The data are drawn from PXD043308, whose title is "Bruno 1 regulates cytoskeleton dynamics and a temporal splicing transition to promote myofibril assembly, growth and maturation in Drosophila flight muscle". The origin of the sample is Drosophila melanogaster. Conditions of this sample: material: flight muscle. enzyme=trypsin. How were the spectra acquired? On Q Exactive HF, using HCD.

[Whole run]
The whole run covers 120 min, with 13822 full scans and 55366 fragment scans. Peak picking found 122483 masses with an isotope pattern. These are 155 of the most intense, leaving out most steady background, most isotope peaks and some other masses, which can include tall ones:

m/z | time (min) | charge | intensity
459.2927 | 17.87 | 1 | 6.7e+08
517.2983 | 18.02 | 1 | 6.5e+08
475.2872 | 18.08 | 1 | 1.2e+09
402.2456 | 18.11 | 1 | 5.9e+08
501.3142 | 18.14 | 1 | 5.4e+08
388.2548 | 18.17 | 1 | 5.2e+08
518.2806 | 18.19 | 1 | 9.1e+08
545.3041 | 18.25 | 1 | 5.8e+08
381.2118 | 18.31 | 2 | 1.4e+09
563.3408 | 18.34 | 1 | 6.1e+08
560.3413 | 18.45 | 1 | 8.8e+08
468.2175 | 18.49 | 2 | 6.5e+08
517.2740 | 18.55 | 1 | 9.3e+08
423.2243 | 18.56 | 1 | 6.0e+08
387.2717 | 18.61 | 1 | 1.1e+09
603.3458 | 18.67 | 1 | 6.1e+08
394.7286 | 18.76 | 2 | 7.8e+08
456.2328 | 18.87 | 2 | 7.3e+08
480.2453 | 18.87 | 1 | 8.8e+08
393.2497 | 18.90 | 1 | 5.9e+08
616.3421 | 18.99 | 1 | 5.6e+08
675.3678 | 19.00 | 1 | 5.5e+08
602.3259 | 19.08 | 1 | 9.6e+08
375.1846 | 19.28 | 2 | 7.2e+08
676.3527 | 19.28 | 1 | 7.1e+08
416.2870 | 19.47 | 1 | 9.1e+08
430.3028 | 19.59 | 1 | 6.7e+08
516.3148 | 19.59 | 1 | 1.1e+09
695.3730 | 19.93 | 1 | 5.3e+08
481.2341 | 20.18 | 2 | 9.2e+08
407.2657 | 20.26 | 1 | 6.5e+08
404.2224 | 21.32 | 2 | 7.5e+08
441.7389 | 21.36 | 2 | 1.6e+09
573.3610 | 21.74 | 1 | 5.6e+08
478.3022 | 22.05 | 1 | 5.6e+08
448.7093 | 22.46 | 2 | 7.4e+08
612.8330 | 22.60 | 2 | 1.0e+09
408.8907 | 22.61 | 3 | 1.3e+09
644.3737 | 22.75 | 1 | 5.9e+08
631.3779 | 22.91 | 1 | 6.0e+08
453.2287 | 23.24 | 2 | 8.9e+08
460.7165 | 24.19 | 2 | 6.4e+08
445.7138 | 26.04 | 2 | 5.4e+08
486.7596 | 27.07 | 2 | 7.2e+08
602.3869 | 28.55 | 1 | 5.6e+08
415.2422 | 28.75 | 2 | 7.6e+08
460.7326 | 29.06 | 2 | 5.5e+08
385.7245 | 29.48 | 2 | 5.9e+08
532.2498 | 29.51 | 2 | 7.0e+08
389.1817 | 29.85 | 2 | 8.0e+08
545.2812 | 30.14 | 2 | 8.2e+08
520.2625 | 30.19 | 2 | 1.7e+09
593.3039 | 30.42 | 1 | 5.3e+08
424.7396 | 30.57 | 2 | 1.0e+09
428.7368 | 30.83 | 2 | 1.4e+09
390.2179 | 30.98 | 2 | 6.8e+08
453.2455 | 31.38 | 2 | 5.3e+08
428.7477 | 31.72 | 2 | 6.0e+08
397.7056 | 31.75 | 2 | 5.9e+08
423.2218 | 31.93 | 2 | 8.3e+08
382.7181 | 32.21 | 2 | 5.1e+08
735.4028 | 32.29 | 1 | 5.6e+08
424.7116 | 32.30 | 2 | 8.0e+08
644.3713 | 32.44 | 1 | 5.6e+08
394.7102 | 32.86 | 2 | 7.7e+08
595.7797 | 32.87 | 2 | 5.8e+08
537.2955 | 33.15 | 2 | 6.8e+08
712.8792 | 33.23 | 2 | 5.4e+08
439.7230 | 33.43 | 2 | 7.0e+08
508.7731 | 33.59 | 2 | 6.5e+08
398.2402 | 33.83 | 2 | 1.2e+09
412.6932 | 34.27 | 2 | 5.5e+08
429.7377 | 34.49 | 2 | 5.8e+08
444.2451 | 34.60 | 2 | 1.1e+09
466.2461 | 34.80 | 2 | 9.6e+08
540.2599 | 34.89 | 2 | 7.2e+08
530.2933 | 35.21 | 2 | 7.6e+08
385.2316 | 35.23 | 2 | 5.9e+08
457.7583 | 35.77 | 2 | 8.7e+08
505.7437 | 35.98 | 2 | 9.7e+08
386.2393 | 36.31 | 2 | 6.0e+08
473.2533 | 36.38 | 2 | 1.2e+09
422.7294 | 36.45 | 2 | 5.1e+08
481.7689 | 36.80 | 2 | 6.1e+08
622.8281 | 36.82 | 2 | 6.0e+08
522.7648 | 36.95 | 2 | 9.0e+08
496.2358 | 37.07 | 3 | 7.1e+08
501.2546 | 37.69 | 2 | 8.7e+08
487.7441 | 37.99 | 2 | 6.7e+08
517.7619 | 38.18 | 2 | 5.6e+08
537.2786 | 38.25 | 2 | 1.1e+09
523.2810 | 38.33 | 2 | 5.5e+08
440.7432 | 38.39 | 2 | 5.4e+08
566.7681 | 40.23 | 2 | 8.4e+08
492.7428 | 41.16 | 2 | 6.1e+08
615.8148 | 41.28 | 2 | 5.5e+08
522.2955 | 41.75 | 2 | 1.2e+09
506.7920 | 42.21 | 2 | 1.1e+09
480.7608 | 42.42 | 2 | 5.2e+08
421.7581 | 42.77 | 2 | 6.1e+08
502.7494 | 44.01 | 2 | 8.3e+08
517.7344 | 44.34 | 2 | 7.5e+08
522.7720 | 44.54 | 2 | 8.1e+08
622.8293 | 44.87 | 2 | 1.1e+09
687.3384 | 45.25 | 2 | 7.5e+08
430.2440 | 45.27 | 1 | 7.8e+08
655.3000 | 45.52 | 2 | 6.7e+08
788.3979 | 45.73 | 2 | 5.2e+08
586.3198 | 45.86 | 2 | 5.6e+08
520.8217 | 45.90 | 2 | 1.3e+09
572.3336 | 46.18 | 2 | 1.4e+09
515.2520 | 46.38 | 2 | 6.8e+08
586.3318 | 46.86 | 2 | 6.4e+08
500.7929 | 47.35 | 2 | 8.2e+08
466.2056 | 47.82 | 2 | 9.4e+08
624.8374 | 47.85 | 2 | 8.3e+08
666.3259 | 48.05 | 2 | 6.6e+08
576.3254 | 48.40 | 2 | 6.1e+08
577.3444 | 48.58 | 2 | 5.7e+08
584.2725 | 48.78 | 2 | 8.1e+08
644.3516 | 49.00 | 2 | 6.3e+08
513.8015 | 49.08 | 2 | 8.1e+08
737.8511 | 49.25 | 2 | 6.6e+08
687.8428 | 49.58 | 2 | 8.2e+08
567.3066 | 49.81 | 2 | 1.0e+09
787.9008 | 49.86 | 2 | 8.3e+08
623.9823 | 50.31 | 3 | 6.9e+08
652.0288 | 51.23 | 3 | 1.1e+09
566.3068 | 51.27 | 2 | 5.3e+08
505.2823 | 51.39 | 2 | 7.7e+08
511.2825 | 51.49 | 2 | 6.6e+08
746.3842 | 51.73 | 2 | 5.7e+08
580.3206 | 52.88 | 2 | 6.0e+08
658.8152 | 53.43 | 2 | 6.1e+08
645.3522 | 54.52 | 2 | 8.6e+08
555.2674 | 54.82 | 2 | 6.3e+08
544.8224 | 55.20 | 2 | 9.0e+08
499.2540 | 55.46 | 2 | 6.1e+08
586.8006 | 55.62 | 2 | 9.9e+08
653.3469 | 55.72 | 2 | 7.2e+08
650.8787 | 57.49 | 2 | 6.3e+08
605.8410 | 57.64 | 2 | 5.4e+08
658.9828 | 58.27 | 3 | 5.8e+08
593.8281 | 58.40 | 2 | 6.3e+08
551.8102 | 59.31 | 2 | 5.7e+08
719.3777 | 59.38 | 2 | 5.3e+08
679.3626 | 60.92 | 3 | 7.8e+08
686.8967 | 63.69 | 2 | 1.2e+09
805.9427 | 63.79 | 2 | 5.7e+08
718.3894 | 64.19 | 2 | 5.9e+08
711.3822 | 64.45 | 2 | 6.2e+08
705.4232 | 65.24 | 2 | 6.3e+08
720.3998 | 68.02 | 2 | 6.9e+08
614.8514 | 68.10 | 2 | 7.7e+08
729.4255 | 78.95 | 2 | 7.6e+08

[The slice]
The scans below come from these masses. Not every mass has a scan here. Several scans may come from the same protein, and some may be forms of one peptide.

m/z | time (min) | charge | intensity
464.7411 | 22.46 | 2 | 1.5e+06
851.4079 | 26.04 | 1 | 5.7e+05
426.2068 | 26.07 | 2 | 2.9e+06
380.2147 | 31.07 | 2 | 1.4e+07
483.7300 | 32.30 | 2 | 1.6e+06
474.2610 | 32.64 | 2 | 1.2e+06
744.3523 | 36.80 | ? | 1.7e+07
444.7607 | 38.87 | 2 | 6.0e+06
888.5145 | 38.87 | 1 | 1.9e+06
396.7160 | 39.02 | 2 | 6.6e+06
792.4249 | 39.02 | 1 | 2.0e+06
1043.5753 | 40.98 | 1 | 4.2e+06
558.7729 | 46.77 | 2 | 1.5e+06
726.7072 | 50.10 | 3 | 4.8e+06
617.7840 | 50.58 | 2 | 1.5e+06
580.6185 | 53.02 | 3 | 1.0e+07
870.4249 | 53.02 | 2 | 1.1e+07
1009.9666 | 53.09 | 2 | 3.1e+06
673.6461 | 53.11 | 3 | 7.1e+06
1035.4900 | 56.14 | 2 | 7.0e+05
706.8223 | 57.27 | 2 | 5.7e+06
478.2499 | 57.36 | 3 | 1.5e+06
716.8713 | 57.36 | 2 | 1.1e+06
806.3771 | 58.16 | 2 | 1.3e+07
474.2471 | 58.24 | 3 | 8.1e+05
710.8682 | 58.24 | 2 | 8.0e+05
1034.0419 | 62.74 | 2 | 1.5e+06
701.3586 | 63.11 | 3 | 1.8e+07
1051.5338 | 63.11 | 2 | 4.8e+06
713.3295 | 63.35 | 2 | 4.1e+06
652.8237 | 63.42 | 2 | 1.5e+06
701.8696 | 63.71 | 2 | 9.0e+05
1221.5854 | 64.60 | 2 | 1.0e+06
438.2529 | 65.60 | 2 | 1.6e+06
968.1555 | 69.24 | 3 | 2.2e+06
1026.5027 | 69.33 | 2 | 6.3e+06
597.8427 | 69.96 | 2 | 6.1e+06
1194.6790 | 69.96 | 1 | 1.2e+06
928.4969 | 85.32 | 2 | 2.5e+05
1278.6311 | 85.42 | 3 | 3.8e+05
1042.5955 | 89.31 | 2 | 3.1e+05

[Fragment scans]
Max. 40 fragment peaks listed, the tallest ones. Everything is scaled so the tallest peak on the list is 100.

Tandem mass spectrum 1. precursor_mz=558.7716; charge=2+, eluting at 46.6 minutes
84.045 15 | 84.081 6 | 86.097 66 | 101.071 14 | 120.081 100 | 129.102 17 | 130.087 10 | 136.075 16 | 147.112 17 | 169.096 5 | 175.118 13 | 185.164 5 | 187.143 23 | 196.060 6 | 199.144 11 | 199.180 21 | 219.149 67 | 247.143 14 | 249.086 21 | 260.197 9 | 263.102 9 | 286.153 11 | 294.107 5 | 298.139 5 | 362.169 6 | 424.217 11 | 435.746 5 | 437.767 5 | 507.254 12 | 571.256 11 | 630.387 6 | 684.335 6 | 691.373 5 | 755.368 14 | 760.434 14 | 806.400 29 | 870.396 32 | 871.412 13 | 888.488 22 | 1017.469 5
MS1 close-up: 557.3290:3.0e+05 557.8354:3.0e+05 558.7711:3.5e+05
Candidate peptides:
1) VFDAIM(ox)NYK, probability 99%
Peak labels: Imm-K-NH3 at 84.081, Imm-L/I at 86.097, Imm-F at 120.081, y1-H2O at 129.102, y1-NH3 at 130.087, Imm-Y at 136.075, y1 at 147.112, a2 at 219.149, b2 at 247.143, internal-FD at 263.102, b3 at 362.169, y3 at 424.217, y4-CH4SO at 507.254, y4 at 571.256, y5 at 684.335, y6-CH4SO at 691.373, y6 at 755.368, y7-CH4SO at 806.400, y7 at 870.396, y8 at 1017.469

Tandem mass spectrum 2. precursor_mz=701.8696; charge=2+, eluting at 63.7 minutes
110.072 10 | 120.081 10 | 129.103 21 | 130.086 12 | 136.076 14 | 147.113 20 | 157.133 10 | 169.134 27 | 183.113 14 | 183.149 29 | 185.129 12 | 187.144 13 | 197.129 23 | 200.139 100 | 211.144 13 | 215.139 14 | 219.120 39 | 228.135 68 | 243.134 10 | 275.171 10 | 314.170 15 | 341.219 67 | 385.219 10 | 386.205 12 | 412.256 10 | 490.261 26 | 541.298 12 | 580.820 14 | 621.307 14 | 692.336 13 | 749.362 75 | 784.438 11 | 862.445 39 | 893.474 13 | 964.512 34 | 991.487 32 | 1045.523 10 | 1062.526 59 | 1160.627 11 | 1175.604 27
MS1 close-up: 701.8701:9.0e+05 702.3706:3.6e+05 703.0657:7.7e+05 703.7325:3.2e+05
Candidate peptides:
1) NLLAEIGAMSQQK, probability 99%
Peak labels: y1-H2O at 129.103, y1-NH3 at 130.086, y1 at 147.113, internal-LA-CO at 157.133, internal-LA at 185.129, a2 at 200.139, internal-EI-CO at 215.139, b2 at 228.135, internal-EI at 243.134, y2 at 275.171, internal-LAE at 314.170, b3 at 341.219, y3-H2O at 385.219, y3-NH3 at 386.205, b4 at 412.256, y4 at 490.261, b5 at 541.298, y5 at 621.307, y6 at 692.336, y7 at 749.362, y8 at 862.445, y9 at 991.487, y10 at 1062.526, y11 at 1175.604

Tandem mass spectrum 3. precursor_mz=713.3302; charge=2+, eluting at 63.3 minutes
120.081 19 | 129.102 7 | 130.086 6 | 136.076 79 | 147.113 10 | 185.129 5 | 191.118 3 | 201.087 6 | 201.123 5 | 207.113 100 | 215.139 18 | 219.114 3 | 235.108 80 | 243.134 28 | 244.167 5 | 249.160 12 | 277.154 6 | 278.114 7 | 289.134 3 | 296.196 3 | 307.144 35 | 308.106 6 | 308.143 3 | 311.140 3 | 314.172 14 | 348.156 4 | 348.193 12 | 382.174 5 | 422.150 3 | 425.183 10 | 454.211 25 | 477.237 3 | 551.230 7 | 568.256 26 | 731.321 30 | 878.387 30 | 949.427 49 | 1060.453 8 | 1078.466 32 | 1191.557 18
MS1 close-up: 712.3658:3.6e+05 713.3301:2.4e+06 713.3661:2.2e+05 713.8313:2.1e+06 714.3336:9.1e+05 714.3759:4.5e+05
Candidate peptides:
1) AYLEAFYNFC(cam)K, probability 99%
Peak labels: Imm-F at 120.081, y1-H2O at 129.102, y1-NH3 at 130.086, Imm-Y at 136.076, y1 at 147.113, internal-AF-CO at 191.118, internal-EA at 201.087, a2 at 207.113, internal-LE-CO at 215.139, internal-AF at 219.114, b2 at 235.108, internal-LE at 243.134, internal-YL-CO at 249.160, internal-YL at 277.154, internal-YN at 278.114, y2-H2O at 289.134, y2 at 307.144, internal-FC(cam) at 308.106, internal-FY at 311.140, internal-LEA at 314.172, internal-EAF at 348.156, b3 at 348.193, internal-AFY at 382.174, internal-NFC(cam) at 422.150, internal-FYN at 425.183, y3 at 454.211, b4 at 477.237, y4-NH3 at 551.230, y4 at 568.256, y5 at 731.321, y6 at 878.387, y7 at 949.427, y8-H2O at 1060.453, y8 at 1078.466, y9 at 1191.557

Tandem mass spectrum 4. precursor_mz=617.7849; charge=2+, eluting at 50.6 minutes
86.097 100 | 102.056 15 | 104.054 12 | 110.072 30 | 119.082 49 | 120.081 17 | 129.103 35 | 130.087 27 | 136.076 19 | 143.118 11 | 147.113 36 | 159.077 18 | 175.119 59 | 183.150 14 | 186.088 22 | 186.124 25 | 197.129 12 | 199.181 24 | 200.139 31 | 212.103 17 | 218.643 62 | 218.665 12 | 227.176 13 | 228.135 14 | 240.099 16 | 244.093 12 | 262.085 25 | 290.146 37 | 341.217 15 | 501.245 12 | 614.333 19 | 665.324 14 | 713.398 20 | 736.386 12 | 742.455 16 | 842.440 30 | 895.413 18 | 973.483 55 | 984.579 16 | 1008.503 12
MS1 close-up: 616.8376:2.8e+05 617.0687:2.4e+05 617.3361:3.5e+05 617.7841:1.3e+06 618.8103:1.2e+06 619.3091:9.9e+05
Candidate peptides:
1) TC(cam)MEVLYYR, probability 99%
Peak labels: Imm-L/I at 86.097, Imm-E at 102.056, Imm-M at 104.054, Imm-Y at 136.076, y1 at 175.119, b2 at 262.085, y3 at 501.245, y4 at 614.333, y5 at 713.398, y6 at 842.440, y7 at 973.483

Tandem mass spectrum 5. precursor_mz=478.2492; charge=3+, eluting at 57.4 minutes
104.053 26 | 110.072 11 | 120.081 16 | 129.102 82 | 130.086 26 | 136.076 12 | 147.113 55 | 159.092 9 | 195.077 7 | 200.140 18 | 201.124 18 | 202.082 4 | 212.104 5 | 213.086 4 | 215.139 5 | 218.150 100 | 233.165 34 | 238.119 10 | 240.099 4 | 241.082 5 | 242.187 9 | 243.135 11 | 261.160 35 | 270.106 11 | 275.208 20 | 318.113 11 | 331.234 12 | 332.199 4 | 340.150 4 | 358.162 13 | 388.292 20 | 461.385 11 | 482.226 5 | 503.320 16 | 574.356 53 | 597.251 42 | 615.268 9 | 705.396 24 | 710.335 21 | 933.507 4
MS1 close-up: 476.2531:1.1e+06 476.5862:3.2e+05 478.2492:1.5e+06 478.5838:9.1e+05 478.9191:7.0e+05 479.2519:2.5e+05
Candidate peptides:
1) QELEDLMADIKK, probability 99%
Peak labels: Imm-M at 104.053, y1-H2O at 129.102, y1-NH3 at 130.086, y1 at 147.113, internal-EL-CO at 215.139, b2-H2O at 240.099, b2-NH3 at 241.082, internal-IK at 242.187, internal-EL at 243.135, y2 at 275.208, internal-MAD at 318.113, internal-LED-H2O at 340.150, internal-LED at 358.162, y3 at 388.292, b4-H2O at 482.226, y4 at 503.320, y5 at 574.356, b5-H2O at 597.251, b5 at 615.268, y6 at 705.396, b6-H2O at 710.335, y8 at 933.507

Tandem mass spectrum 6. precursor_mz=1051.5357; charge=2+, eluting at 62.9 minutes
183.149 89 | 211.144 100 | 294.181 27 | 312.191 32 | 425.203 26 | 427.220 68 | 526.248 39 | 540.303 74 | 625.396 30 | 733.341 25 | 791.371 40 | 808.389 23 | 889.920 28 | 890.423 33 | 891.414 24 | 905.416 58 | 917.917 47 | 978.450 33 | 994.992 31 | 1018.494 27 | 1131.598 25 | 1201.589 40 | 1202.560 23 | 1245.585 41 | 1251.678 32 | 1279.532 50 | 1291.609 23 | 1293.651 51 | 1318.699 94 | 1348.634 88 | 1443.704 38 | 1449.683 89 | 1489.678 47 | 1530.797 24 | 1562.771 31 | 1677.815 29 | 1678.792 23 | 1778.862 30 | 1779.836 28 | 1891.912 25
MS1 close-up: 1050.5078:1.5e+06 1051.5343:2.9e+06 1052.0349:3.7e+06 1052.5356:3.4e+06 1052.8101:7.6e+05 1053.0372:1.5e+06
Candidate peptides:
1) LPLTDLTGC(cam)LINHQTYDK, probability 99%
Peak labels: a2 at 183.149, b2 at 211.144, internal-PLT-H2O at 294.181, internal-PLT at 312.191, y3 at 425.203, internal-PLTD at 427.220, y4 at 526.248, b5 at 540.303, y6 at 791.371, y15++ at 889.920, y15++ isotope at 890.423, y7 at 905.416, y17++ at 994.992, y8 at 1018.494, y9 at 1131.598, y10 at 1291.609, y11 at 1348.634, y12 at 1449.683, y13 at 1562.771, y14 at 1677.815, y15 at 1778.862, y16 at 1891.912

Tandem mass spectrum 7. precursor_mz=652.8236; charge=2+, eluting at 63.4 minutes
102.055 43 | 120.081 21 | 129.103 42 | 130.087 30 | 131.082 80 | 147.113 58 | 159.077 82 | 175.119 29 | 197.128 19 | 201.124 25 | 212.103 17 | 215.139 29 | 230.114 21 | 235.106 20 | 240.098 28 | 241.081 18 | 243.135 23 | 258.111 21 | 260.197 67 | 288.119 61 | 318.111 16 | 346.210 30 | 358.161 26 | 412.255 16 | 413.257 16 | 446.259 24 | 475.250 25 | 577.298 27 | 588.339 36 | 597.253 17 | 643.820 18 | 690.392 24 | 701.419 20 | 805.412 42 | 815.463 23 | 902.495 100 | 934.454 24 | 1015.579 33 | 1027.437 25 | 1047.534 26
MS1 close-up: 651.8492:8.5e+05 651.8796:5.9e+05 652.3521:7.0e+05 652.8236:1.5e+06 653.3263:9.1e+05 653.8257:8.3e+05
Relative to scan 5, this peptide measures about 128.09 Da lighter. The peaks in common include that scan's y1. Moved by the same mass: scan 5's y3 to 260.197 (y2 here), y5 to 446.259 (y4 here), y6 to 577.298 (y5 here), y8 to 805.412 (y7 here).
Candidate peptides:
1) QELEDLMADIK, probability 99%
Peak labels: Imm-E at 102.055, y1-H2O at 129.103, y1-NH3 at 130.087, y1 at 147.113, a2 at 230.114, b2-H2O at 240.098, b2-NH3 at 241.081, b2 at 258.111, y2 at 260.197, internal-MAD at 318.111, internal-LED at 358.161, y4 at 446.259, y5 at 577.298, b5-H2O at 597.253, precursor-H2O++ at 643.820, y6 at 690.392, y7 at 805.412, y8 at 934.454, b9-H2O at 1027.437, y9 at 1047.534

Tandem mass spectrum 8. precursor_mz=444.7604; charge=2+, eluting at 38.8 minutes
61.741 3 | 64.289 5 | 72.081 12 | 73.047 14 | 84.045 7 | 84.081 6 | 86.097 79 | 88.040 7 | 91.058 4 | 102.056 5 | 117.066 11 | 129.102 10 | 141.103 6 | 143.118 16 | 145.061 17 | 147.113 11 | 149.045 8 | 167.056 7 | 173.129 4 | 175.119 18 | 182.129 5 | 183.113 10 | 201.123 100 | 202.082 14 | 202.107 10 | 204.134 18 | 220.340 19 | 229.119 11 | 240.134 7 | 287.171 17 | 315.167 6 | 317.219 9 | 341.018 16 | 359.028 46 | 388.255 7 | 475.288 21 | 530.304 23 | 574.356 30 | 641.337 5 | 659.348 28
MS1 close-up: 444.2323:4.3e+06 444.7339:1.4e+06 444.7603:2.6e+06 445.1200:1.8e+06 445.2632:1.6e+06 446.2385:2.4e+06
Candidate peptides:
1) SGGIVSAIGK, probability 99%
Peak labels: Imm-V at 72.081, Imm-K-NH3 at 84.081, Imm-L/I at 86.097, a2 at 117.066, y1-H2O at 129.102, b2 at 145.061, y1 at 147.113, b3 at 202.082, y2 at 204.134, a4 at 287.171, b4 at 315.167, y3 at 317.219, y4 at 388.255, y5 at 475.288, y6 at 574.356

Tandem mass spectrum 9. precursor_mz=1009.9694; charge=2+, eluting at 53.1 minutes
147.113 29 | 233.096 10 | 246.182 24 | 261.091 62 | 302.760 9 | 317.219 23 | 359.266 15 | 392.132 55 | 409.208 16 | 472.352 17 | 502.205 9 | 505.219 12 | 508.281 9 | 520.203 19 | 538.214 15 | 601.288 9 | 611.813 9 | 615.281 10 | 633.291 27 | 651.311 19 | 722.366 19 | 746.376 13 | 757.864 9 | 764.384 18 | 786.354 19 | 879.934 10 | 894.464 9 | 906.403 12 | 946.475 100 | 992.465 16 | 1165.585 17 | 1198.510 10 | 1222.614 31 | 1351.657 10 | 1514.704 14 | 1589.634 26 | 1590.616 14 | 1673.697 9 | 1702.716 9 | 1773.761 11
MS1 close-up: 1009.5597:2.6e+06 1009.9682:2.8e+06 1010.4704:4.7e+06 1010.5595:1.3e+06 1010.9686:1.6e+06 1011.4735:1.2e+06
Candidate peptides:
1) MEMLYEGPHDDEAAIAVK, probability 99%
Peak labels: y1 at 147.113, a2 at 233.096, y2 at 246.182, b2 at 261.091, y3 at 317.219, b3 at 392.132, b4 at 505.219, y12++ at 611.813, y14++ at 757.864, y16++ at 879.934, y11 at 1165.585, y12 at 1222.614, y13 at 1351.657, y14 at 1514.704, b14 at 1589.634, b15 at 1702.716, b16 at 1773.761

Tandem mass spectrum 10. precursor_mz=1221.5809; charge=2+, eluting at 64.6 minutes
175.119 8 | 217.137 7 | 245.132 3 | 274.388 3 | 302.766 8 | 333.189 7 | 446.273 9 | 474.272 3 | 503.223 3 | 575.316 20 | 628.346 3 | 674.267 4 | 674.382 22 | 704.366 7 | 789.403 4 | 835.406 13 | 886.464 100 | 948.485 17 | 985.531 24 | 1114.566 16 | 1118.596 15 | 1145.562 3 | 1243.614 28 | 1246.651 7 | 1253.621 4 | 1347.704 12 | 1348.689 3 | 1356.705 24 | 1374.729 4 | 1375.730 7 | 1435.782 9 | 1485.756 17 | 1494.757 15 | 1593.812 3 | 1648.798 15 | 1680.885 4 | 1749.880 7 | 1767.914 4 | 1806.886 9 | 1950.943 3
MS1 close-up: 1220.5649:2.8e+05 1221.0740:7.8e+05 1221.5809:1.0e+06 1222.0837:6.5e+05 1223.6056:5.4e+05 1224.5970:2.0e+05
Candidate peptides:
1) MLEEGN(deam)SSVFTQGIIMETQQAK, probability 80%
2) MLEEGNSSVFTQGIIMETQQAK via the M+1 peak, probability 10%
Peak labels (first sequence): a2 at 217.137, b2 at 245.132, y4 at 474.272, b4 at 503.223, y5 at 575.316, y6 at 704.366, y7 at 835.406, y8 at 948.485, y10 at 1118.596, y11 at 1246.651, y12 at 1347.704, y13 at 1494.757, y14 at 1593.812, y15 at 1680.885, y16-H2O at 1749.880, y16 at 1767.914

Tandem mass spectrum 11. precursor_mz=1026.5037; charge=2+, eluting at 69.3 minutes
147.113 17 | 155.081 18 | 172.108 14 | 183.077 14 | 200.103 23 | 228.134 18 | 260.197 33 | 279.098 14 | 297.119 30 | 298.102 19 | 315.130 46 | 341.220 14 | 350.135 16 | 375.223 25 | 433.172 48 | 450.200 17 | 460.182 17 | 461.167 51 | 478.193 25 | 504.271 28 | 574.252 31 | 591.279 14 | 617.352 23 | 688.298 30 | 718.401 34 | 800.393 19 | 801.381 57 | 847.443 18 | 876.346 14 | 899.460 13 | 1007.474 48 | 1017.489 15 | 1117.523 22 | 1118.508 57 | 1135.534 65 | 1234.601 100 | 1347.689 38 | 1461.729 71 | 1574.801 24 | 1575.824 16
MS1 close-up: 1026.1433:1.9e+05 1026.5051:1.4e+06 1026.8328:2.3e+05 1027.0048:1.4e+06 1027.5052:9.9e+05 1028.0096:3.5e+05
Candidate peptides:
1) QADYLNLVQC(cam)ETLEDLK, probability 99%
Peak labels: y1 at 147.113, a2 at 172.108, b2-NH3 at 183.077, b2 at 200.103, internal-LN at 228.134, y2 at 260.197, internal-DY at 279.098, b3-H2O at 297.119, b3-NH3 at 298.102, b3 at 315.130, internal-LNL at 341.220, internal-ADY at 350.135, y3 at 375.223, a4 at 450.200, b4-H2O at 460.182, b4-NH3 at 461.167, b4 at 478.193, y4 at 504.271, b5-NH3 at 574.252, b5 at 591.279, y5 at 617.352, b6-NH3 at 688.298, y6 at 718.401, b7-H2O at 800.393, b7-NH3 at 801.381, y7 at 847.443, b8-H2O at 899.460, y8 at 1007.474, precursor-H2O++ at 1017.489, y9-H2O at 1117.523, y9-NH3 at 1118.508, y9 at 1135.534, y10 at 1234.601, y11 at 1347.689, y12 at 1461.729, y13 at 1574.801

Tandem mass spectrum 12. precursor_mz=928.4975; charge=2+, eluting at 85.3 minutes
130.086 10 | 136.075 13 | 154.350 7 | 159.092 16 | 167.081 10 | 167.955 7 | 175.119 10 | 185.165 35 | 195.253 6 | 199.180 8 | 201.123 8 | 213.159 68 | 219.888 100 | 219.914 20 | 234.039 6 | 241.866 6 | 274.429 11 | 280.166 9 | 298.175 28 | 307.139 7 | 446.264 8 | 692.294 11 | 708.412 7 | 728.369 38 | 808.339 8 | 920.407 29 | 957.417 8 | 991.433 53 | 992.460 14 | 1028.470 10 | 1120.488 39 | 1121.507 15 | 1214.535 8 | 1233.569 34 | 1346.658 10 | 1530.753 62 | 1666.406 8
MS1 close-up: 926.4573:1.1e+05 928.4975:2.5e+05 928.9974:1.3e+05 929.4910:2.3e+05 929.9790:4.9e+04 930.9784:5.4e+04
Candidate peptides:
1) LVLPSLLEALDEDSWR, probability 99%
Peak labels: Imm-W at 159.092, y1 at 175.119, a2 at 185.165, internal-SL at 201.123, b2 at 213.159, internal-LPS-H2O at 280.166, internal-LPS at 298.175, y5 at 692.294, y7 at 920.407, y8 at 991.433, y9 at 1120.488, y10 at 1233.569, y11 at 1346.658, y13 at 1530.753

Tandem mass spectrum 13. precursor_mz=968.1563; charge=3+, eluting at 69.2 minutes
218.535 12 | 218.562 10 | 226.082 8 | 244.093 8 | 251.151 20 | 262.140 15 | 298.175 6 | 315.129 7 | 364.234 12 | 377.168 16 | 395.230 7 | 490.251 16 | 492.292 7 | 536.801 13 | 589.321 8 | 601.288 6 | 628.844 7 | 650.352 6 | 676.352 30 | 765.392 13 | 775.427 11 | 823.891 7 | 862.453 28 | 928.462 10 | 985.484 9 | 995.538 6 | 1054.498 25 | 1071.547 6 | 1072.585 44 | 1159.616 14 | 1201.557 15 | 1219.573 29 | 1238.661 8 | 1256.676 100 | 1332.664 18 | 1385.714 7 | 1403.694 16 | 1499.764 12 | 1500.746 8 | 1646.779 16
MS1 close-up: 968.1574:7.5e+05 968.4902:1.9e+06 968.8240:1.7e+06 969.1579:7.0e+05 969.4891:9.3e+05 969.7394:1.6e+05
Candidate peptides:
1) LHLQGTDYGSFLANEPSPLSVSVIDDK, probability 99%
Peak labels: internal-NE-H2O at 226.082, internal-NE at 244.093, b2 at 251.151, y2 at 262.140, internal-SPL at 298.175, internal-ANE at 315.129, b3 at 364.234, y3 at 377.168, internal-PSPL at 395.230, y4 at 490.251, b4 at 492.292, y10++ at 536.801, y5 at 589.321, b11-H2O++ at 601.288, y12++ at 628.844, b6 at 650.352, y6 at 676.352, b7 at 765.392, y7 at 775.427, b15++ at 823.891, y8 at 862.453, b8 at 928.462, b9 at 985.484, b10-H2O at 1054.498, y10 at 1072.585, y11 at 1159.616, b11-H2O at 1201.557, b11 at 1219.573, y12-H2O at 1238.661, y12 at 1256.676, b12 at 1332.664, y13 at 1385.714, b13 at 1403.694, y14 at 1499.764, b15 at 1646.779

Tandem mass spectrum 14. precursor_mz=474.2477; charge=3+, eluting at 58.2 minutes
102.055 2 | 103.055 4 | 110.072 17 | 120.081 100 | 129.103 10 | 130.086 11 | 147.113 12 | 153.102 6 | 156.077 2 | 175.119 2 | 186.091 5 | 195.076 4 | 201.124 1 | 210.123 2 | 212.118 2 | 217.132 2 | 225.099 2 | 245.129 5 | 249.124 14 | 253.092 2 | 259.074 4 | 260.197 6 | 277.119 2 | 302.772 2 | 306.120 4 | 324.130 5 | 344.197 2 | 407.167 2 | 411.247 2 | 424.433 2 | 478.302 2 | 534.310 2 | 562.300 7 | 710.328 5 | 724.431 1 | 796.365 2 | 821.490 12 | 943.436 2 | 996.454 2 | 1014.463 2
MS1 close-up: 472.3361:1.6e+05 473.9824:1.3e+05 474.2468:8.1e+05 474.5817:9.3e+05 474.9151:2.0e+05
Candidate peptides:
1) FEADHPFVFAIK, probability 99%
Peak labels: Imm-E at 102.055, Imm-H at 110.072, Imm-F at 120.081, y1-H2O at 129.103, y1-NH3 at 130.086, y1 at 147.113, internal-PF-CO at 217.132, internal-DH-CO at 225.099, internal-PF at 245.129, a2 at 249.124, internal-DH at 253.092, y2 at 260.197, b2 at 277.119, internal-ADH at 324.130, internal-PFV at 344.197, y7++ at 411.247, y4 at 478.302, internal-PFVFA at 562.300, y6 at 724.431, y7 at 821.490, b8 at 943.436

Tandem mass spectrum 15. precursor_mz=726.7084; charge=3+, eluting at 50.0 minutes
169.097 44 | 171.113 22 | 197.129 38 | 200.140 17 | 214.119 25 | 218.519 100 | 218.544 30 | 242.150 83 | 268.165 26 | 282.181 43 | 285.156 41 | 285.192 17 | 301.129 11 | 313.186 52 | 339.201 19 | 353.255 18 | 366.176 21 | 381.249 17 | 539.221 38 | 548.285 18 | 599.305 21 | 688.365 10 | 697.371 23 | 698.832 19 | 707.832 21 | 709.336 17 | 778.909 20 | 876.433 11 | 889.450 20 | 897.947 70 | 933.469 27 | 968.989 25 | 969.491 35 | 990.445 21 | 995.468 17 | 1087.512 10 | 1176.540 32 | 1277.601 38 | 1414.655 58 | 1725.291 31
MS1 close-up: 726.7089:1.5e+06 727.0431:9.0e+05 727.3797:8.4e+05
Candidate peptides:
1) AAVAAPALVHTSVSGHGIHYGY, probability 90%
Peak labels: internal-AP at 169.097, internal-AV at 171.113, b3 at 242.150, internal-PAL at 282.181, a4 at 285.192, internal-HY at 301.129, b4 at 313.186, internal-VAAP at 339.201, internal-PALV at 381.249, y4 at 539.221, y13-H2O++ at 698.832, y13++ at 707.832, y6 at 709.336, y17++ at 897.947, y18++ at 933.469, y19++ at 968.989, y19++ isotope at 969.491, y9 at 990.445, y11 at 1176.540, y12 at 1277.601, y13 at 1414.655

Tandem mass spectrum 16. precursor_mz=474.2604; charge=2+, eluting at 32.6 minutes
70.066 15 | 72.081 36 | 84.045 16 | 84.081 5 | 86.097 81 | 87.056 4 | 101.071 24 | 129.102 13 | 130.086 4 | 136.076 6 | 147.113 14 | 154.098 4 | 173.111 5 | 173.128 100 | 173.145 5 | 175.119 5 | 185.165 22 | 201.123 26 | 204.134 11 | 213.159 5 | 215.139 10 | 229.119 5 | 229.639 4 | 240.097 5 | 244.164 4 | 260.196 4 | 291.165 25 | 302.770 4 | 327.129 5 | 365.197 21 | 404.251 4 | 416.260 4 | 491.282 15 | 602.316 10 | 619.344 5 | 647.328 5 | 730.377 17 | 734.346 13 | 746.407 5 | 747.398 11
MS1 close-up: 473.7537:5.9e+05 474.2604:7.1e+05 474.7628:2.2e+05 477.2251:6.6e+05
Candidate peptides:
1) SLQQSLSGK, probability 99%
Peak labels: Imm-Q-NH3 at 84.045, Imm-K-NH3 at 84.081, Imm-L/I at 86.097, Imm-Q at 101.071, y1-H2O at 129.102, y1-NH3 at 130.086, y1 at 147.113, a2 at 173.128, b2 at 201.123, y2 at 204.134, y3 at 291.165, y7-H2O++ at 365.197, y4 at 404.251, y5 at 491.282, y6-NH3 at 602.316, y6 at 619.344, y7-NH3 at 730.377, y7 at 747.398

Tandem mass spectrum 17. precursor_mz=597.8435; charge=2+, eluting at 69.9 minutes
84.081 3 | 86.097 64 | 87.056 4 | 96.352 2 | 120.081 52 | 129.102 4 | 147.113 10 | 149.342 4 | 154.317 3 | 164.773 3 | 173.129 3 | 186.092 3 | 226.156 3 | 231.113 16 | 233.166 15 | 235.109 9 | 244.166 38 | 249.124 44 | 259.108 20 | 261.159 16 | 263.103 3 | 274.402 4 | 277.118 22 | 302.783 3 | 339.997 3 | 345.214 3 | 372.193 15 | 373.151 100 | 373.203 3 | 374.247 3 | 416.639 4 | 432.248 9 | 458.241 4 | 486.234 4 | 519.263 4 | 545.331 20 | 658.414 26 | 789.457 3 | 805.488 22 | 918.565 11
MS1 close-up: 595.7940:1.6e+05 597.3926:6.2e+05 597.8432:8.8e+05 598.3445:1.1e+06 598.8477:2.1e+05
Candidate peptides:
1) EFLFLLSTPK, probability 99%
Peak labels: Imm-K-NH3 at 84.081, Imm-L/I at 86.097, Imm-F at 120.081, y1-H2O at 129.102, y1 at 147.113, y2-H2O at 226.156, internal-FL-CO at 233.166, y2 at 244.166, a2 at 249.124, b2-H2O at 259.108, internal-FL at 261.159, b2 at 277.118, y3 at 345.214, b3-H2O at 372.193, internal-LFL at 374.247, y4 at 432.248, b4-H2O at 519.263, y5 at 545.331, y6 at 658.414, y7 at 805.488, y8 at 918.565

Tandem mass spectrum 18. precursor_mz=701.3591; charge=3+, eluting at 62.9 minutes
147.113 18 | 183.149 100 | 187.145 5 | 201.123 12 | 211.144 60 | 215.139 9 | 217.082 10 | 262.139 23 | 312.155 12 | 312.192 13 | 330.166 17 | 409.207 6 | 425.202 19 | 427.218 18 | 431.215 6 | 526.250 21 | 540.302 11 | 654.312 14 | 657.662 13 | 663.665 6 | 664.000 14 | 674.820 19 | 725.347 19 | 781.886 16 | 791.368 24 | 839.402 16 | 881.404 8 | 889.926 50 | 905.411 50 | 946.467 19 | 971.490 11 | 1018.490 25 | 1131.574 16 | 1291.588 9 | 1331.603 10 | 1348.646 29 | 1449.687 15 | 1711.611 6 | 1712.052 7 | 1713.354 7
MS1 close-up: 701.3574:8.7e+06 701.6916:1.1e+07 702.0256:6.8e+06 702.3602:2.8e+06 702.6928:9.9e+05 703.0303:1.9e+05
The same neutral mass as scan 6, in a different charge state and at about the same time. The peaks in common include scan 6's y6, y7, y8, y9, y10, y11, y12 and y15++.
Candidate peptides:
1) LPLTDLTGC(cam)LINHQTYDK, probability 99%
Peak labels: y1 at 147.113, a2 at 183.149, internal-LT-CO at 187.145, b2 at 211.144, internal-LT at 215.139, internal-TD at 217.082, y2 at 262.139, internal-LTD-H2O at 312.155, internal-PLT at 312.192, internal-LTD at 330.166, y3 at 425.202, internal-PLTD at 427.218, internal-TDLT at 431.215, y4 at 526.250, b5 at 540.302, y5 at 654.312, y17+++ at 663.665, y17+++ isotope at 664.000, y11++ at 674.820, y12++ at 725.347, y13++ at 781.886, y6 at 791.368, y14++ at 839.402, y15-NH3++ at 881.404, y15++ at 889.926, y7 at 905.411, y16++ at 946.467, b9 at 971.490, y8 at 1018.490, y9 at 1131.574, y10 at 1291.588, y11-NH3 at 1331.603, y11 at 1348.646, y12 at 1449.687

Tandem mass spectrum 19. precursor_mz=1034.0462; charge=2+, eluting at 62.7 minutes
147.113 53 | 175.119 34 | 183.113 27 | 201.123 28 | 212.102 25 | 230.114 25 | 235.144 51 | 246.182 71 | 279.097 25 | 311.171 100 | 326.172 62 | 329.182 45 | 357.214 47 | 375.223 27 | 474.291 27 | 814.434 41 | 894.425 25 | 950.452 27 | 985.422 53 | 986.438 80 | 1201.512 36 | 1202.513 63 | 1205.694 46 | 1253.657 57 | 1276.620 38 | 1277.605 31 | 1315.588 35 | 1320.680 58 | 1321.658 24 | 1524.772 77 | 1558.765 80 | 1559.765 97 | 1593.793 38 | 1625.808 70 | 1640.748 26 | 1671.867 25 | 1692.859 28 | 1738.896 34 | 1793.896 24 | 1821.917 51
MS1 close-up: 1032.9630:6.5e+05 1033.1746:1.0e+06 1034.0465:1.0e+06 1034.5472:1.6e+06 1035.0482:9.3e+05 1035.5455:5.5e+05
Candidate peptides: unidentified

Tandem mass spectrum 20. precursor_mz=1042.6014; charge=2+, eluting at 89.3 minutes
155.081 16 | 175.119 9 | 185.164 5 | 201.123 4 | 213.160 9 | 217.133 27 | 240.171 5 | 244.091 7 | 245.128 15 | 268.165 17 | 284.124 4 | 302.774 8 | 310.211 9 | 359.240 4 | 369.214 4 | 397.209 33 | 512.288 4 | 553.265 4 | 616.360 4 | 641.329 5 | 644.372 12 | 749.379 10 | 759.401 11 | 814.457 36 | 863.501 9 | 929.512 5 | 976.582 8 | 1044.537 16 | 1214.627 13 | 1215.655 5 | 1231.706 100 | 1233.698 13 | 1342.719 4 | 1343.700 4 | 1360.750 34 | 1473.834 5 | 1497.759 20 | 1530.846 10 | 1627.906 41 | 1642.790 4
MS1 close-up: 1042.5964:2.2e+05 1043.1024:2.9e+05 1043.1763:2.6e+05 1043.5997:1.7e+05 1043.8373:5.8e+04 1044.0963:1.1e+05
Candidate peptides:
1) VLPFPGIEPSALSEIFVLR, probability 90%
Peak labels: internal-PG at 155.081, y1 at 175.119, a2 at 185.164, internal-LS at 201.123, b2 at 213.160, internal-PF-CO at 217.133, internal-PF at 245.128, internal-PGI at 268.165, b3 at 310.211, internal-PSAL at 369.214, internal-PGIE at 397.209, internal-PFPGI at 512.288, y11++ at 616.360, internal-PFPGIE at 641.329, y15++ at 814.457, y7 at 863.501, y8 at 976.582, y11 at 1231.706, y12 at 1360.750, y13 at 1473.834, y14 at 1530.846, y15 at 1627.906

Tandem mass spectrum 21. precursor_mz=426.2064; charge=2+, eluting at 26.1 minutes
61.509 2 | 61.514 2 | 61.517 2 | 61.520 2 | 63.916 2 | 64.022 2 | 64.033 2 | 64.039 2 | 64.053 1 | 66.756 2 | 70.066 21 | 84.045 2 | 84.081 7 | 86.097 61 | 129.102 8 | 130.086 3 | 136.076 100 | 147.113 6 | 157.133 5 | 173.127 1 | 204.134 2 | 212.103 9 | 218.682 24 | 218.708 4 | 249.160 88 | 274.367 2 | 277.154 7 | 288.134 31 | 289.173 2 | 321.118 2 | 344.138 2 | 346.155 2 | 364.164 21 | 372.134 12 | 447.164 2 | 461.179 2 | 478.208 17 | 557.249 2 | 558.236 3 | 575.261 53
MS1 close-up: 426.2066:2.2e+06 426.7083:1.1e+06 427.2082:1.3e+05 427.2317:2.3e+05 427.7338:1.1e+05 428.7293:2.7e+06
Candidate peptides:
1) LYPNC(cam)GK, probability 99%
Peak labels: Imm-P at 70.066, Imm-K-NH3 at 84.081, Imm-L/I at 86.097, y1-H2O at 129.102, y1-NH3 at 130.086, Imm-Y at 136.076, y1 at 147.113, y2 at 204.134, internal-PN at 212.103, a2 at 249.160, b2 at 277.154, y5++ at 288.134, y3-H2O at 346.155, y3 at 364.164, internal-PNC(cam) at 372.134, y4-NH3 at 461.179, y4 at 478.208, y5-NH3 at 558.236, y5 at 575.261

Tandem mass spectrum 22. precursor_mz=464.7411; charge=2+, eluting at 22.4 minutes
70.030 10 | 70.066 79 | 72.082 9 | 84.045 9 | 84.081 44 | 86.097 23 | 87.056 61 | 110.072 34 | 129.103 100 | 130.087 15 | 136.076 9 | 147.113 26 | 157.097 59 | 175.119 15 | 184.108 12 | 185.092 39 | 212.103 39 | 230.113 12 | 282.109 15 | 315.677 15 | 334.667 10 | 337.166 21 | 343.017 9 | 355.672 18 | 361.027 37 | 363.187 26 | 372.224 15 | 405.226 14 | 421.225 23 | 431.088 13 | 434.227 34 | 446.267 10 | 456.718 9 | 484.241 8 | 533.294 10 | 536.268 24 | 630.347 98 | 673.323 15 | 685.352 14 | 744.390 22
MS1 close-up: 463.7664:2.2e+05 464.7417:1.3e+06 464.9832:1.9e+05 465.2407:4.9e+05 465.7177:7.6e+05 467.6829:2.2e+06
Candidate peptides:
1) SPNPVASEK, probability 99%
Peak labels: Imm-P at 70.066, Imm-V at 72.082, Imm-E-H2O at 84.045, Imm-K-NH3 at 84.081, Imm-N at 87.056, y1-H2O at 129.103, y1-NH3 at 130.087, y1 at 147.113, a2 at 157.097, internal-PN-CO at 184.108, b2 at 185.092, internal-PN at 212.103, b3-NH3 at 282.109, y6++ at 315.677, y3 at 363.187, y8++ at 421.225, y4 at 434.227, internal-PVASE at 484.241, y5 at 533.294, y6 at 630.347, y7 at 744.390

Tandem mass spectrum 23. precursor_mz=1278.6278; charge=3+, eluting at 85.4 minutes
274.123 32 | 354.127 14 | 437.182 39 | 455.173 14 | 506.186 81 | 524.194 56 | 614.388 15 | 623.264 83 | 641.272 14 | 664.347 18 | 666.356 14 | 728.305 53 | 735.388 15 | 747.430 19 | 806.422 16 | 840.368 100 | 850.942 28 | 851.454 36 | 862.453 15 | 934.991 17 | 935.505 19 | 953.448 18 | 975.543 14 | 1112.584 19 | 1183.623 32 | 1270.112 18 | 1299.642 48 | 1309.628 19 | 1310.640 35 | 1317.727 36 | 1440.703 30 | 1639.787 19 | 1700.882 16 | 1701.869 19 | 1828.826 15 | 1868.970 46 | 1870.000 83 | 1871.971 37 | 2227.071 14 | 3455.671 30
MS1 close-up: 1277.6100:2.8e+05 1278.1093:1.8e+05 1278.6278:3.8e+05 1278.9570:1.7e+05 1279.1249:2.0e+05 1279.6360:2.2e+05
Candidate peptides: no confident match

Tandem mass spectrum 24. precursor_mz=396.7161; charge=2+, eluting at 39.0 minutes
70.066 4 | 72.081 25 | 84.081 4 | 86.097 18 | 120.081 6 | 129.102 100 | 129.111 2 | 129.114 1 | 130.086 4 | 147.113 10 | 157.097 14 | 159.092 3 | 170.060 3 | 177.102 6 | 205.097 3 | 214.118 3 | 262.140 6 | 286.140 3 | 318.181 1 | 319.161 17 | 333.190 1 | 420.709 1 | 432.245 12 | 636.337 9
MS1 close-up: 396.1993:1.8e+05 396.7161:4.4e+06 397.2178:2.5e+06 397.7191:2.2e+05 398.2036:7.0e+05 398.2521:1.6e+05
Candidate peptides:
1) GVGFIGDK, probability 99%
Peak labels: Imm-V at 72.081, Imm-K-NH3 at 84.081, Imm-L/I at 86.097, Imm-F at 120.081, a2 at 129.102, y1-NH3 at 130.086, y1 at 147.113, b2 at 157.097, internal-GF-CO at 177.102, internal-GF at 205.097, b3 at 214.118, y2 at 262.140, internal-IGD at 286.140, internal-GFI at 318.181, y3 at 319.161, y4 at 432.245, y6 at 636.337

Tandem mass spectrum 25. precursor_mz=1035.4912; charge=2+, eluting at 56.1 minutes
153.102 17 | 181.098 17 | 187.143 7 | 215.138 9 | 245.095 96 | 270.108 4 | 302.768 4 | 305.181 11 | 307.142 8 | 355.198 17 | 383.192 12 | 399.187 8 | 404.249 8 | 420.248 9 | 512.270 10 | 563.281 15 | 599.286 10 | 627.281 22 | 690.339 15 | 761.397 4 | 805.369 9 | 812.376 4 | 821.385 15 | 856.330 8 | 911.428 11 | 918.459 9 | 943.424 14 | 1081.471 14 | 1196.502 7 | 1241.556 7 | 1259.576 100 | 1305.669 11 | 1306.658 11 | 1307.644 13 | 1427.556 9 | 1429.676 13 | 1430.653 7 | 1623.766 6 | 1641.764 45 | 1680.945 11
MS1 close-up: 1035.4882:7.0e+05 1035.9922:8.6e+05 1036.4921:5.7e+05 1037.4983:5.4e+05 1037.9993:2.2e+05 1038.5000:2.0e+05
Candidate peptides:
1) ALPM(ox)PDGLPEDIDNGDVSAK, probability 90%
Peak labels: internal-PM(ox) at 245.095, internal-PDG at 270.108, y3 at 305.181, internal-PDGL at 383.192, y4 at 404.249, internal-PM(ox)PDGL at 627.281, y7 at 690.339, y8 at 805.369, y16-H2O++ at 812.376, y16++ at 821.385, y18-CH4SO++ at 911.428, y9 at 918.459, y18++ at 943.424, y12-H2O at 1241.556, y12 at 1259.576, y14 at 1429.676, y16-H2O at 1623.766, y16 at 1641.764

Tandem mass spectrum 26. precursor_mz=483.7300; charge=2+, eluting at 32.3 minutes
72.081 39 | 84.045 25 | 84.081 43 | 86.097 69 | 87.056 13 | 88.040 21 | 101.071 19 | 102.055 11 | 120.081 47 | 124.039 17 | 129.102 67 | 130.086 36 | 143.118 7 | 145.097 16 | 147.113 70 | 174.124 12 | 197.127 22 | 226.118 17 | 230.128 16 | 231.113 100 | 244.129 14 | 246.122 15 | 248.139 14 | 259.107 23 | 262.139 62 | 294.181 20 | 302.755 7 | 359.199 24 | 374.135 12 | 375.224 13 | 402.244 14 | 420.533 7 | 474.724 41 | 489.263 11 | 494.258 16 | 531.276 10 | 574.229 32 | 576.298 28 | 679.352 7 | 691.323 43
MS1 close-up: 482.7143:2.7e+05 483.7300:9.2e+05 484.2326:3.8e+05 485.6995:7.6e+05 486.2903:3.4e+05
Candidate peptides:
1) QFDSNIDK, probability 99%
Peak labels: Imm-Q-NH3 at 84.045, Imm-K-NH3 at 84.081, Imm-L/I at 86.097, Imm-N at 87.056, Imm-D at 88.040, a1 at 101.071, Imm-F at 120.081, y1-H2O at 129.102, y1-NH3 at 130.086, y1 at 147.113, y2-H2O at 244.129, a2 at 248.139, b2-NH3 at 259.107, y2 at 262.139, b3-NH3 at 374.135, y3 at 375.224, precursor-H2O++ at 474.724, y4 at 489.263, b5-H2O at 574.229, y5 at 576.298, y6 at 691.323

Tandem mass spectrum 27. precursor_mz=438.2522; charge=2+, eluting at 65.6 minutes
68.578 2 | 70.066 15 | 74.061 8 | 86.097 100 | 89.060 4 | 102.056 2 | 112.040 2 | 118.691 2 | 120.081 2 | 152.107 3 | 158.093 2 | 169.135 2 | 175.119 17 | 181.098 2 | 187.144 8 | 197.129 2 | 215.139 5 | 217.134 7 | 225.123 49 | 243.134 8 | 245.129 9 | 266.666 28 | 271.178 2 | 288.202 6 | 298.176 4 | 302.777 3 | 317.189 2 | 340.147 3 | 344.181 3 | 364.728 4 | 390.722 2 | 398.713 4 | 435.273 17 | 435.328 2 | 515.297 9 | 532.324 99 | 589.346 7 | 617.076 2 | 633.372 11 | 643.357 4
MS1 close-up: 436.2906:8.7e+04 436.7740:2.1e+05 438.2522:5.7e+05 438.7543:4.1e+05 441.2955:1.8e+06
Candidate peptides:
1) (ac)-SLTPFLR, probability 99%
Peak labels: Imm-P at 70.066, Imm-T at 74.061, Imm-L/I at 86.097, a1 at 102.056, Imm-F at 120.081, y1-NH3 at 158.093, y1 at 175.119, a2 at 215.139, internal-PF-CO at 217.134, b2-H2O at 225.123, b2 at 243.134, internal-PF at 245.129, y4++ at 266.666, y2-NH3 at 271.178, y2 at 288.202, y5++ at 317.189, b3 at 344.181, y6-H2O++ at 364.728, y3 at 435.273, y4-NH3 at 515.297, y4 at 532.324, y5 at 633.372

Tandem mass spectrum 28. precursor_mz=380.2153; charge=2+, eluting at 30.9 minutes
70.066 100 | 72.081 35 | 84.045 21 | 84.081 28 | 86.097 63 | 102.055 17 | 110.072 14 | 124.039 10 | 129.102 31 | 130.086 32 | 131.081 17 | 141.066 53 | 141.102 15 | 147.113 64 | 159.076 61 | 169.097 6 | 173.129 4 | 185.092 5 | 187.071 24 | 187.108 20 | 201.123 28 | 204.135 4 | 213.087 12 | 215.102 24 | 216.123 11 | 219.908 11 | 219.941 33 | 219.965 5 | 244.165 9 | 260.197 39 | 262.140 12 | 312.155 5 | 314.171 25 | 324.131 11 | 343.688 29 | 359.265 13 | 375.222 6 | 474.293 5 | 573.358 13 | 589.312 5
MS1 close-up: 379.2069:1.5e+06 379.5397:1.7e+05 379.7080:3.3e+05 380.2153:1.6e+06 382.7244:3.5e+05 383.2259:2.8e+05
Candidate peptides:
1) GEDVVLK, probability 95%
Peak labels: Imm-V at 72.081, Imm-E-H2O at 84.045, Imm-K-NH3 at 84.081, Imm-L/I at 86.097, Imm-E at 102.055, y1-H2O at 129.102, y1-NH3 at 130.086, y1 at 147.113, a2 at 159.076, b2 at 187.071, y2 at 260.197, internal-DVV at 314.171, y3 at 359.265, y5 at 573.358

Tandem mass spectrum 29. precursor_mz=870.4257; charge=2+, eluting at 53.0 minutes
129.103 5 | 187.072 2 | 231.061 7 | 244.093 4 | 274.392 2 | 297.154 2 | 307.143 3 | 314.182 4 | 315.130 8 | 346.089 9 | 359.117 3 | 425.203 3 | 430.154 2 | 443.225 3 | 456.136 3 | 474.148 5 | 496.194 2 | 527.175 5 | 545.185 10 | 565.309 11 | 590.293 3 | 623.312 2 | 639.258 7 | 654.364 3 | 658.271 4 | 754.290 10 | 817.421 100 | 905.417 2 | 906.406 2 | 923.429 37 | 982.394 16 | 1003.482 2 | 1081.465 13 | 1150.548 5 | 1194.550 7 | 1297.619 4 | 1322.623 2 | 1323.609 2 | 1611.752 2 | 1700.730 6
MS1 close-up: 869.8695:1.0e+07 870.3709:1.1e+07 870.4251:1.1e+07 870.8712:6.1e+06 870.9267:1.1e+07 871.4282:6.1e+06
Candidate peptides:
1) KGQEFFADPPRVDAY, probability 99%
Peak labels: internal-AD at 187.072, b3-NH3 at 297.154, b3 at 314.182, internal-GQE at 315.130, b4 at 443.225, internal-PPRVD at 565.309, b5 at 590.293, y5 at 623.312, y7 at 817.421, b8-H2O at 905.417, b8-NH3 at 906.406, b8 at 923.429, y9 at 1003.482, y10 at 1150.548, y11 at 1297.619, y14 at 1611.752

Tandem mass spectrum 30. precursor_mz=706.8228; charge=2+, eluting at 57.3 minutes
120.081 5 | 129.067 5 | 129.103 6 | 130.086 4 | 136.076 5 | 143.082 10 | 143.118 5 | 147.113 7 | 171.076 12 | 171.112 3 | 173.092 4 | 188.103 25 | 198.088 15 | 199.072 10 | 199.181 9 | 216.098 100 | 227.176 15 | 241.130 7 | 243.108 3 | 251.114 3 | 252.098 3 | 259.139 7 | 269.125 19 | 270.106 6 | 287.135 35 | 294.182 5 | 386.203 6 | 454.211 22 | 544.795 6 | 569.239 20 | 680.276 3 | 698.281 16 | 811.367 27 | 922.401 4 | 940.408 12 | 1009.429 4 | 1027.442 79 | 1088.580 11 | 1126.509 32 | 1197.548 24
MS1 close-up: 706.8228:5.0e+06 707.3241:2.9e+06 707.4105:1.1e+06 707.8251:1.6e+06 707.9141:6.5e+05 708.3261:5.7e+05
Candidate peptides:
1) NTAVSELEDC(cam)FK, probability 99%
Peak labels: Imm-F at 120.081, y1-H2O at 129.103, y1-NH3 at 130.086, internal-AV-CO at 143.118, y1 at 147.113, internal-AV at 171.112, internal-TA at 173.092, a2 at 188.103, b2-H2O at 198.088, b2-NH3 at 199.072, b2 at 216.098, a3 at 259.139, b3-H2O at 269.125, b3-NH3 at 270.106, b3 at 287.135, y2 at 294.182, b4 at 386.203, y3 at 454.211, y4 at 569.239, y5-H2O at 680.276, y5 at 698.281, y6 at 811.367, y7-H2O at 922.401, y7 at 940.408, y8-H2O at 1009.429, y8 at 1027.442, y9 at 1126.509, y10 at 1197.548

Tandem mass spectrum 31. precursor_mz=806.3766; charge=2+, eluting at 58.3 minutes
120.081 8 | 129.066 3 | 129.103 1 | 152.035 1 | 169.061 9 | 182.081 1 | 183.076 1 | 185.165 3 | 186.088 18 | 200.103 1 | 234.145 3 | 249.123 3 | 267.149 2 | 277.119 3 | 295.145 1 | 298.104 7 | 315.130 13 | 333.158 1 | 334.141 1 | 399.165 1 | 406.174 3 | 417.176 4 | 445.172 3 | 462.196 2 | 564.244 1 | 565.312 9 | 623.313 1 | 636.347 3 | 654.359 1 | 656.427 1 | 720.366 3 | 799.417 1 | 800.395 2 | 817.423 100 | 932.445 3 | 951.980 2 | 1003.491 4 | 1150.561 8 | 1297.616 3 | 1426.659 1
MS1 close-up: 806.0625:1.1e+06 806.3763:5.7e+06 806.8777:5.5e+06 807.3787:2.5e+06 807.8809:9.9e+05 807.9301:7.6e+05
Against scan 29, the neutral mass is about 128.10 Da lighter. The peaks in common include scan 29's y5, y7, y9, y10 and y11. Moved by the same mass: that scan's b3 to 186.088 (b2 here), b4 to 315.130 (b3 here), b5 to 462.196 (b4 here).
Candidate peptides:
1) GQEFFADPPRVDAY, probability 99%
Peak labels: Imm-F at 120.081, b2-NH3 at 169.061, y1 at 182.081, b2 at 186.088, internal-EF-CO at 249.123, internal-FF-CO at 267.149, internal-EF at 277.119, internal-FF at 295.145, b3-NH3 at 298.104, b3 at 315.130, internal-FAD at 334.141, b4-NH3 at 445.172, b4 at 462.196, internal-PPRVD at 565.312, y5 at 623.313, internal-PPRVDA at 636.347, y6 at 720.366, y7-H2O at 799.417, y7-NH3 at 800.395, y7 at 817.423, y8 at 932.445, y9 at 1003.491, y10 at 1150.561, y11 at 1297.616, y12 at 1426.659

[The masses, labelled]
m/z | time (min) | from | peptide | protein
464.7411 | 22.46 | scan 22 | SPNPVASEK | babos
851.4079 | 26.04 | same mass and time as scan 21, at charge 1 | LYPNC(cam)GK | VhaAC39-1
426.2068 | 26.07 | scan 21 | LYPNC(cam)GK | VhaAC39-1
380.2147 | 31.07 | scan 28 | GEDVVLK | babos
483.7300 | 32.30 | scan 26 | QFDSNIDK | Spn43Ab
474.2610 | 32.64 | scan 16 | SLQQSLSGK | Spn43Ab
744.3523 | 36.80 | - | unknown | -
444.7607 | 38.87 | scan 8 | SGGIVSAIGK | Large ribosomal subunit protein mL53 (Q95S87)
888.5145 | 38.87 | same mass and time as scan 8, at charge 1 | SGGIVSAIGK | Large ribosomal subunit protein mL53 (Q95S87)
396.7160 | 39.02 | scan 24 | GVGFIGDK | mRpL14
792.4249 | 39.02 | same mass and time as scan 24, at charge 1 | GVGFIGDK | mRpL14
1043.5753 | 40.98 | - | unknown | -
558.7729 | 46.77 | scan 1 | VFDAIM(ox)NYK | eEF2
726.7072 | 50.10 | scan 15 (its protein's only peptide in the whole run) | AAVAAPALVHTSVSGHGIHYGY | Uncharacterized protein, isoform E (B7Z103) (rests on one peptide)
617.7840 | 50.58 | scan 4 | TC(cam)MEVLYYR | Prosbeta7
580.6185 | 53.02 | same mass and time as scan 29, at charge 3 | KGQEFFADPPRVDAY | ND-15
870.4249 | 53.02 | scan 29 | KGQEFFADPPRVDAY | ND-15
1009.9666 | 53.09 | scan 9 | MEMLYEGPHDDEAAIAVK | eEF2
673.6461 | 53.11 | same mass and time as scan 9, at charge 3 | MEMLYEGPHDDEAAIAVK | eEF2
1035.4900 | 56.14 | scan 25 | ALPM(ox)PDGLPEDIDNGDVSAK | eEF2
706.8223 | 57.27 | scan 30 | NTAVSELEDC(cam)FK | Vha14-1
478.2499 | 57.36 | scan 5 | QELEDLMADIKK | Syx1A
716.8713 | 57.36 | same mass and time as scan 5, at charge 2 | QELEDLMADIKK | Syx1A
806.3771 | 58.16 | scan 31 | GQEFFADPPRVDAY | ND-15
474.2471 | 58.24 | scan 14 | FEADHPFVFAIK | Spn43Ab
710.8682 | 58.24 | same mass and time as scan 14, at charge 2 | FEADHPFVFAIK | Spn43Ab
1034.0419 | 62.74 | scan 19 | unknown | -
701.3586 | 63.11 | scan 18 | LPLTDLTGC(cam)LINHQTYDK | ND-15
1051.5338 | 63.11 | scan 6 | LPLTDLTGC(cam)LINHQTYDK | ND-15
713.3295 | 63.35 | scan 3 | AYLEAFYNFC(cam)K | VhaAC39-1
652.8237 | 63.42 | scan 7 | QELEDLMADIK | Syx1A
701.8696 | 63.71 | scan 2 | NLLAEIGAMSQQK | Spn43Ab
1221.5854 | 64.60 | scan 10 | MLEEGN(deam)SSVFTQGIIMETQQAK (uncertain) | Syx1A
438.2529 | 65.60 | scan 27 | (ac)-SLTPFLR | ND-15
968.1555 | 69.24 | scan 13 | LHLQGTDYGSFLANEPSPLSVSVIDDK | VhaAC39-1
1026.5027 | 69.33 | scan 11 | QADYLNLVQC(cam)ETLEDLK | VhaAC39-1
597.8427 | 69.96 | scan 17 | EFLFLLSTPK | Large ribosomal subunit protein mL53 (Q95S87)
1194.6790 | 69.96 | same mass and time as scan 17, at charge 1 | EFLFLLSTPK | Large ribosomal subunit protein mL53 (Q95S87)
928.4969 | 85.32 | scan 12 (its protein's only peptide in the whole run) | LVLPSLLEALDEDSWR | l(3)80Fj (rests on one peptide)
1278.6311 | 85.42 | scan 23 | unknown | -
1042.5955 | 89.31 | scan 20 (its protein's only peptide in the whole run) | VLPFPGIEPSALSEIFVLR | Rbcn-3A (rests on one peptide)

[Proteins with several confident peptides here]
- Scans 1, 9 and 25: 3 peptides of Eukaryotic translation elongation factor 2 (eEF2, P13060). These scans cover residues 286-294, 355-372 and 592-611 of its 844 residues.
- Scans 2, 14, 16 and 26: 4 peptides of FI01422p (Spn43Ab, A1Z6V5). These scans cover residues 131-138, 262-283 and 365-376 of its 393 residues.
- Scans 3, 11, 13 and 21: 4 peptides of V-type proton ATPase subunit d 1 (VhaAC39-1, Q9W4P5). These scans cover residues 29-72, 187-197 and 239-245 of its 350 residues.
- Scans 5, 7 and 10: 3 peptides of Syntaxin-1A (Syx1A, Q24547). These scans cover residues 76-87 and 171-192 of its 291 residues.
- Scans 6, 18, 27, 29 and 31: 4 peptides of GH23780p (ND-15, Q7K1C0). These scans cover residues 2-26 and 87-101 of its 101 residues.
- Scans 8 and 17: 2 peptides of Large ribosomal subunit protein mL53 (Q95S87). These scans cover residues 12-21 and 50-59 of its 155 residues.
- Scans 22 and 28: 2 peptides of Babos, isoform A (babos, Q9W258). These scans cover residues 56-64 and 76-82 of its 196 residues.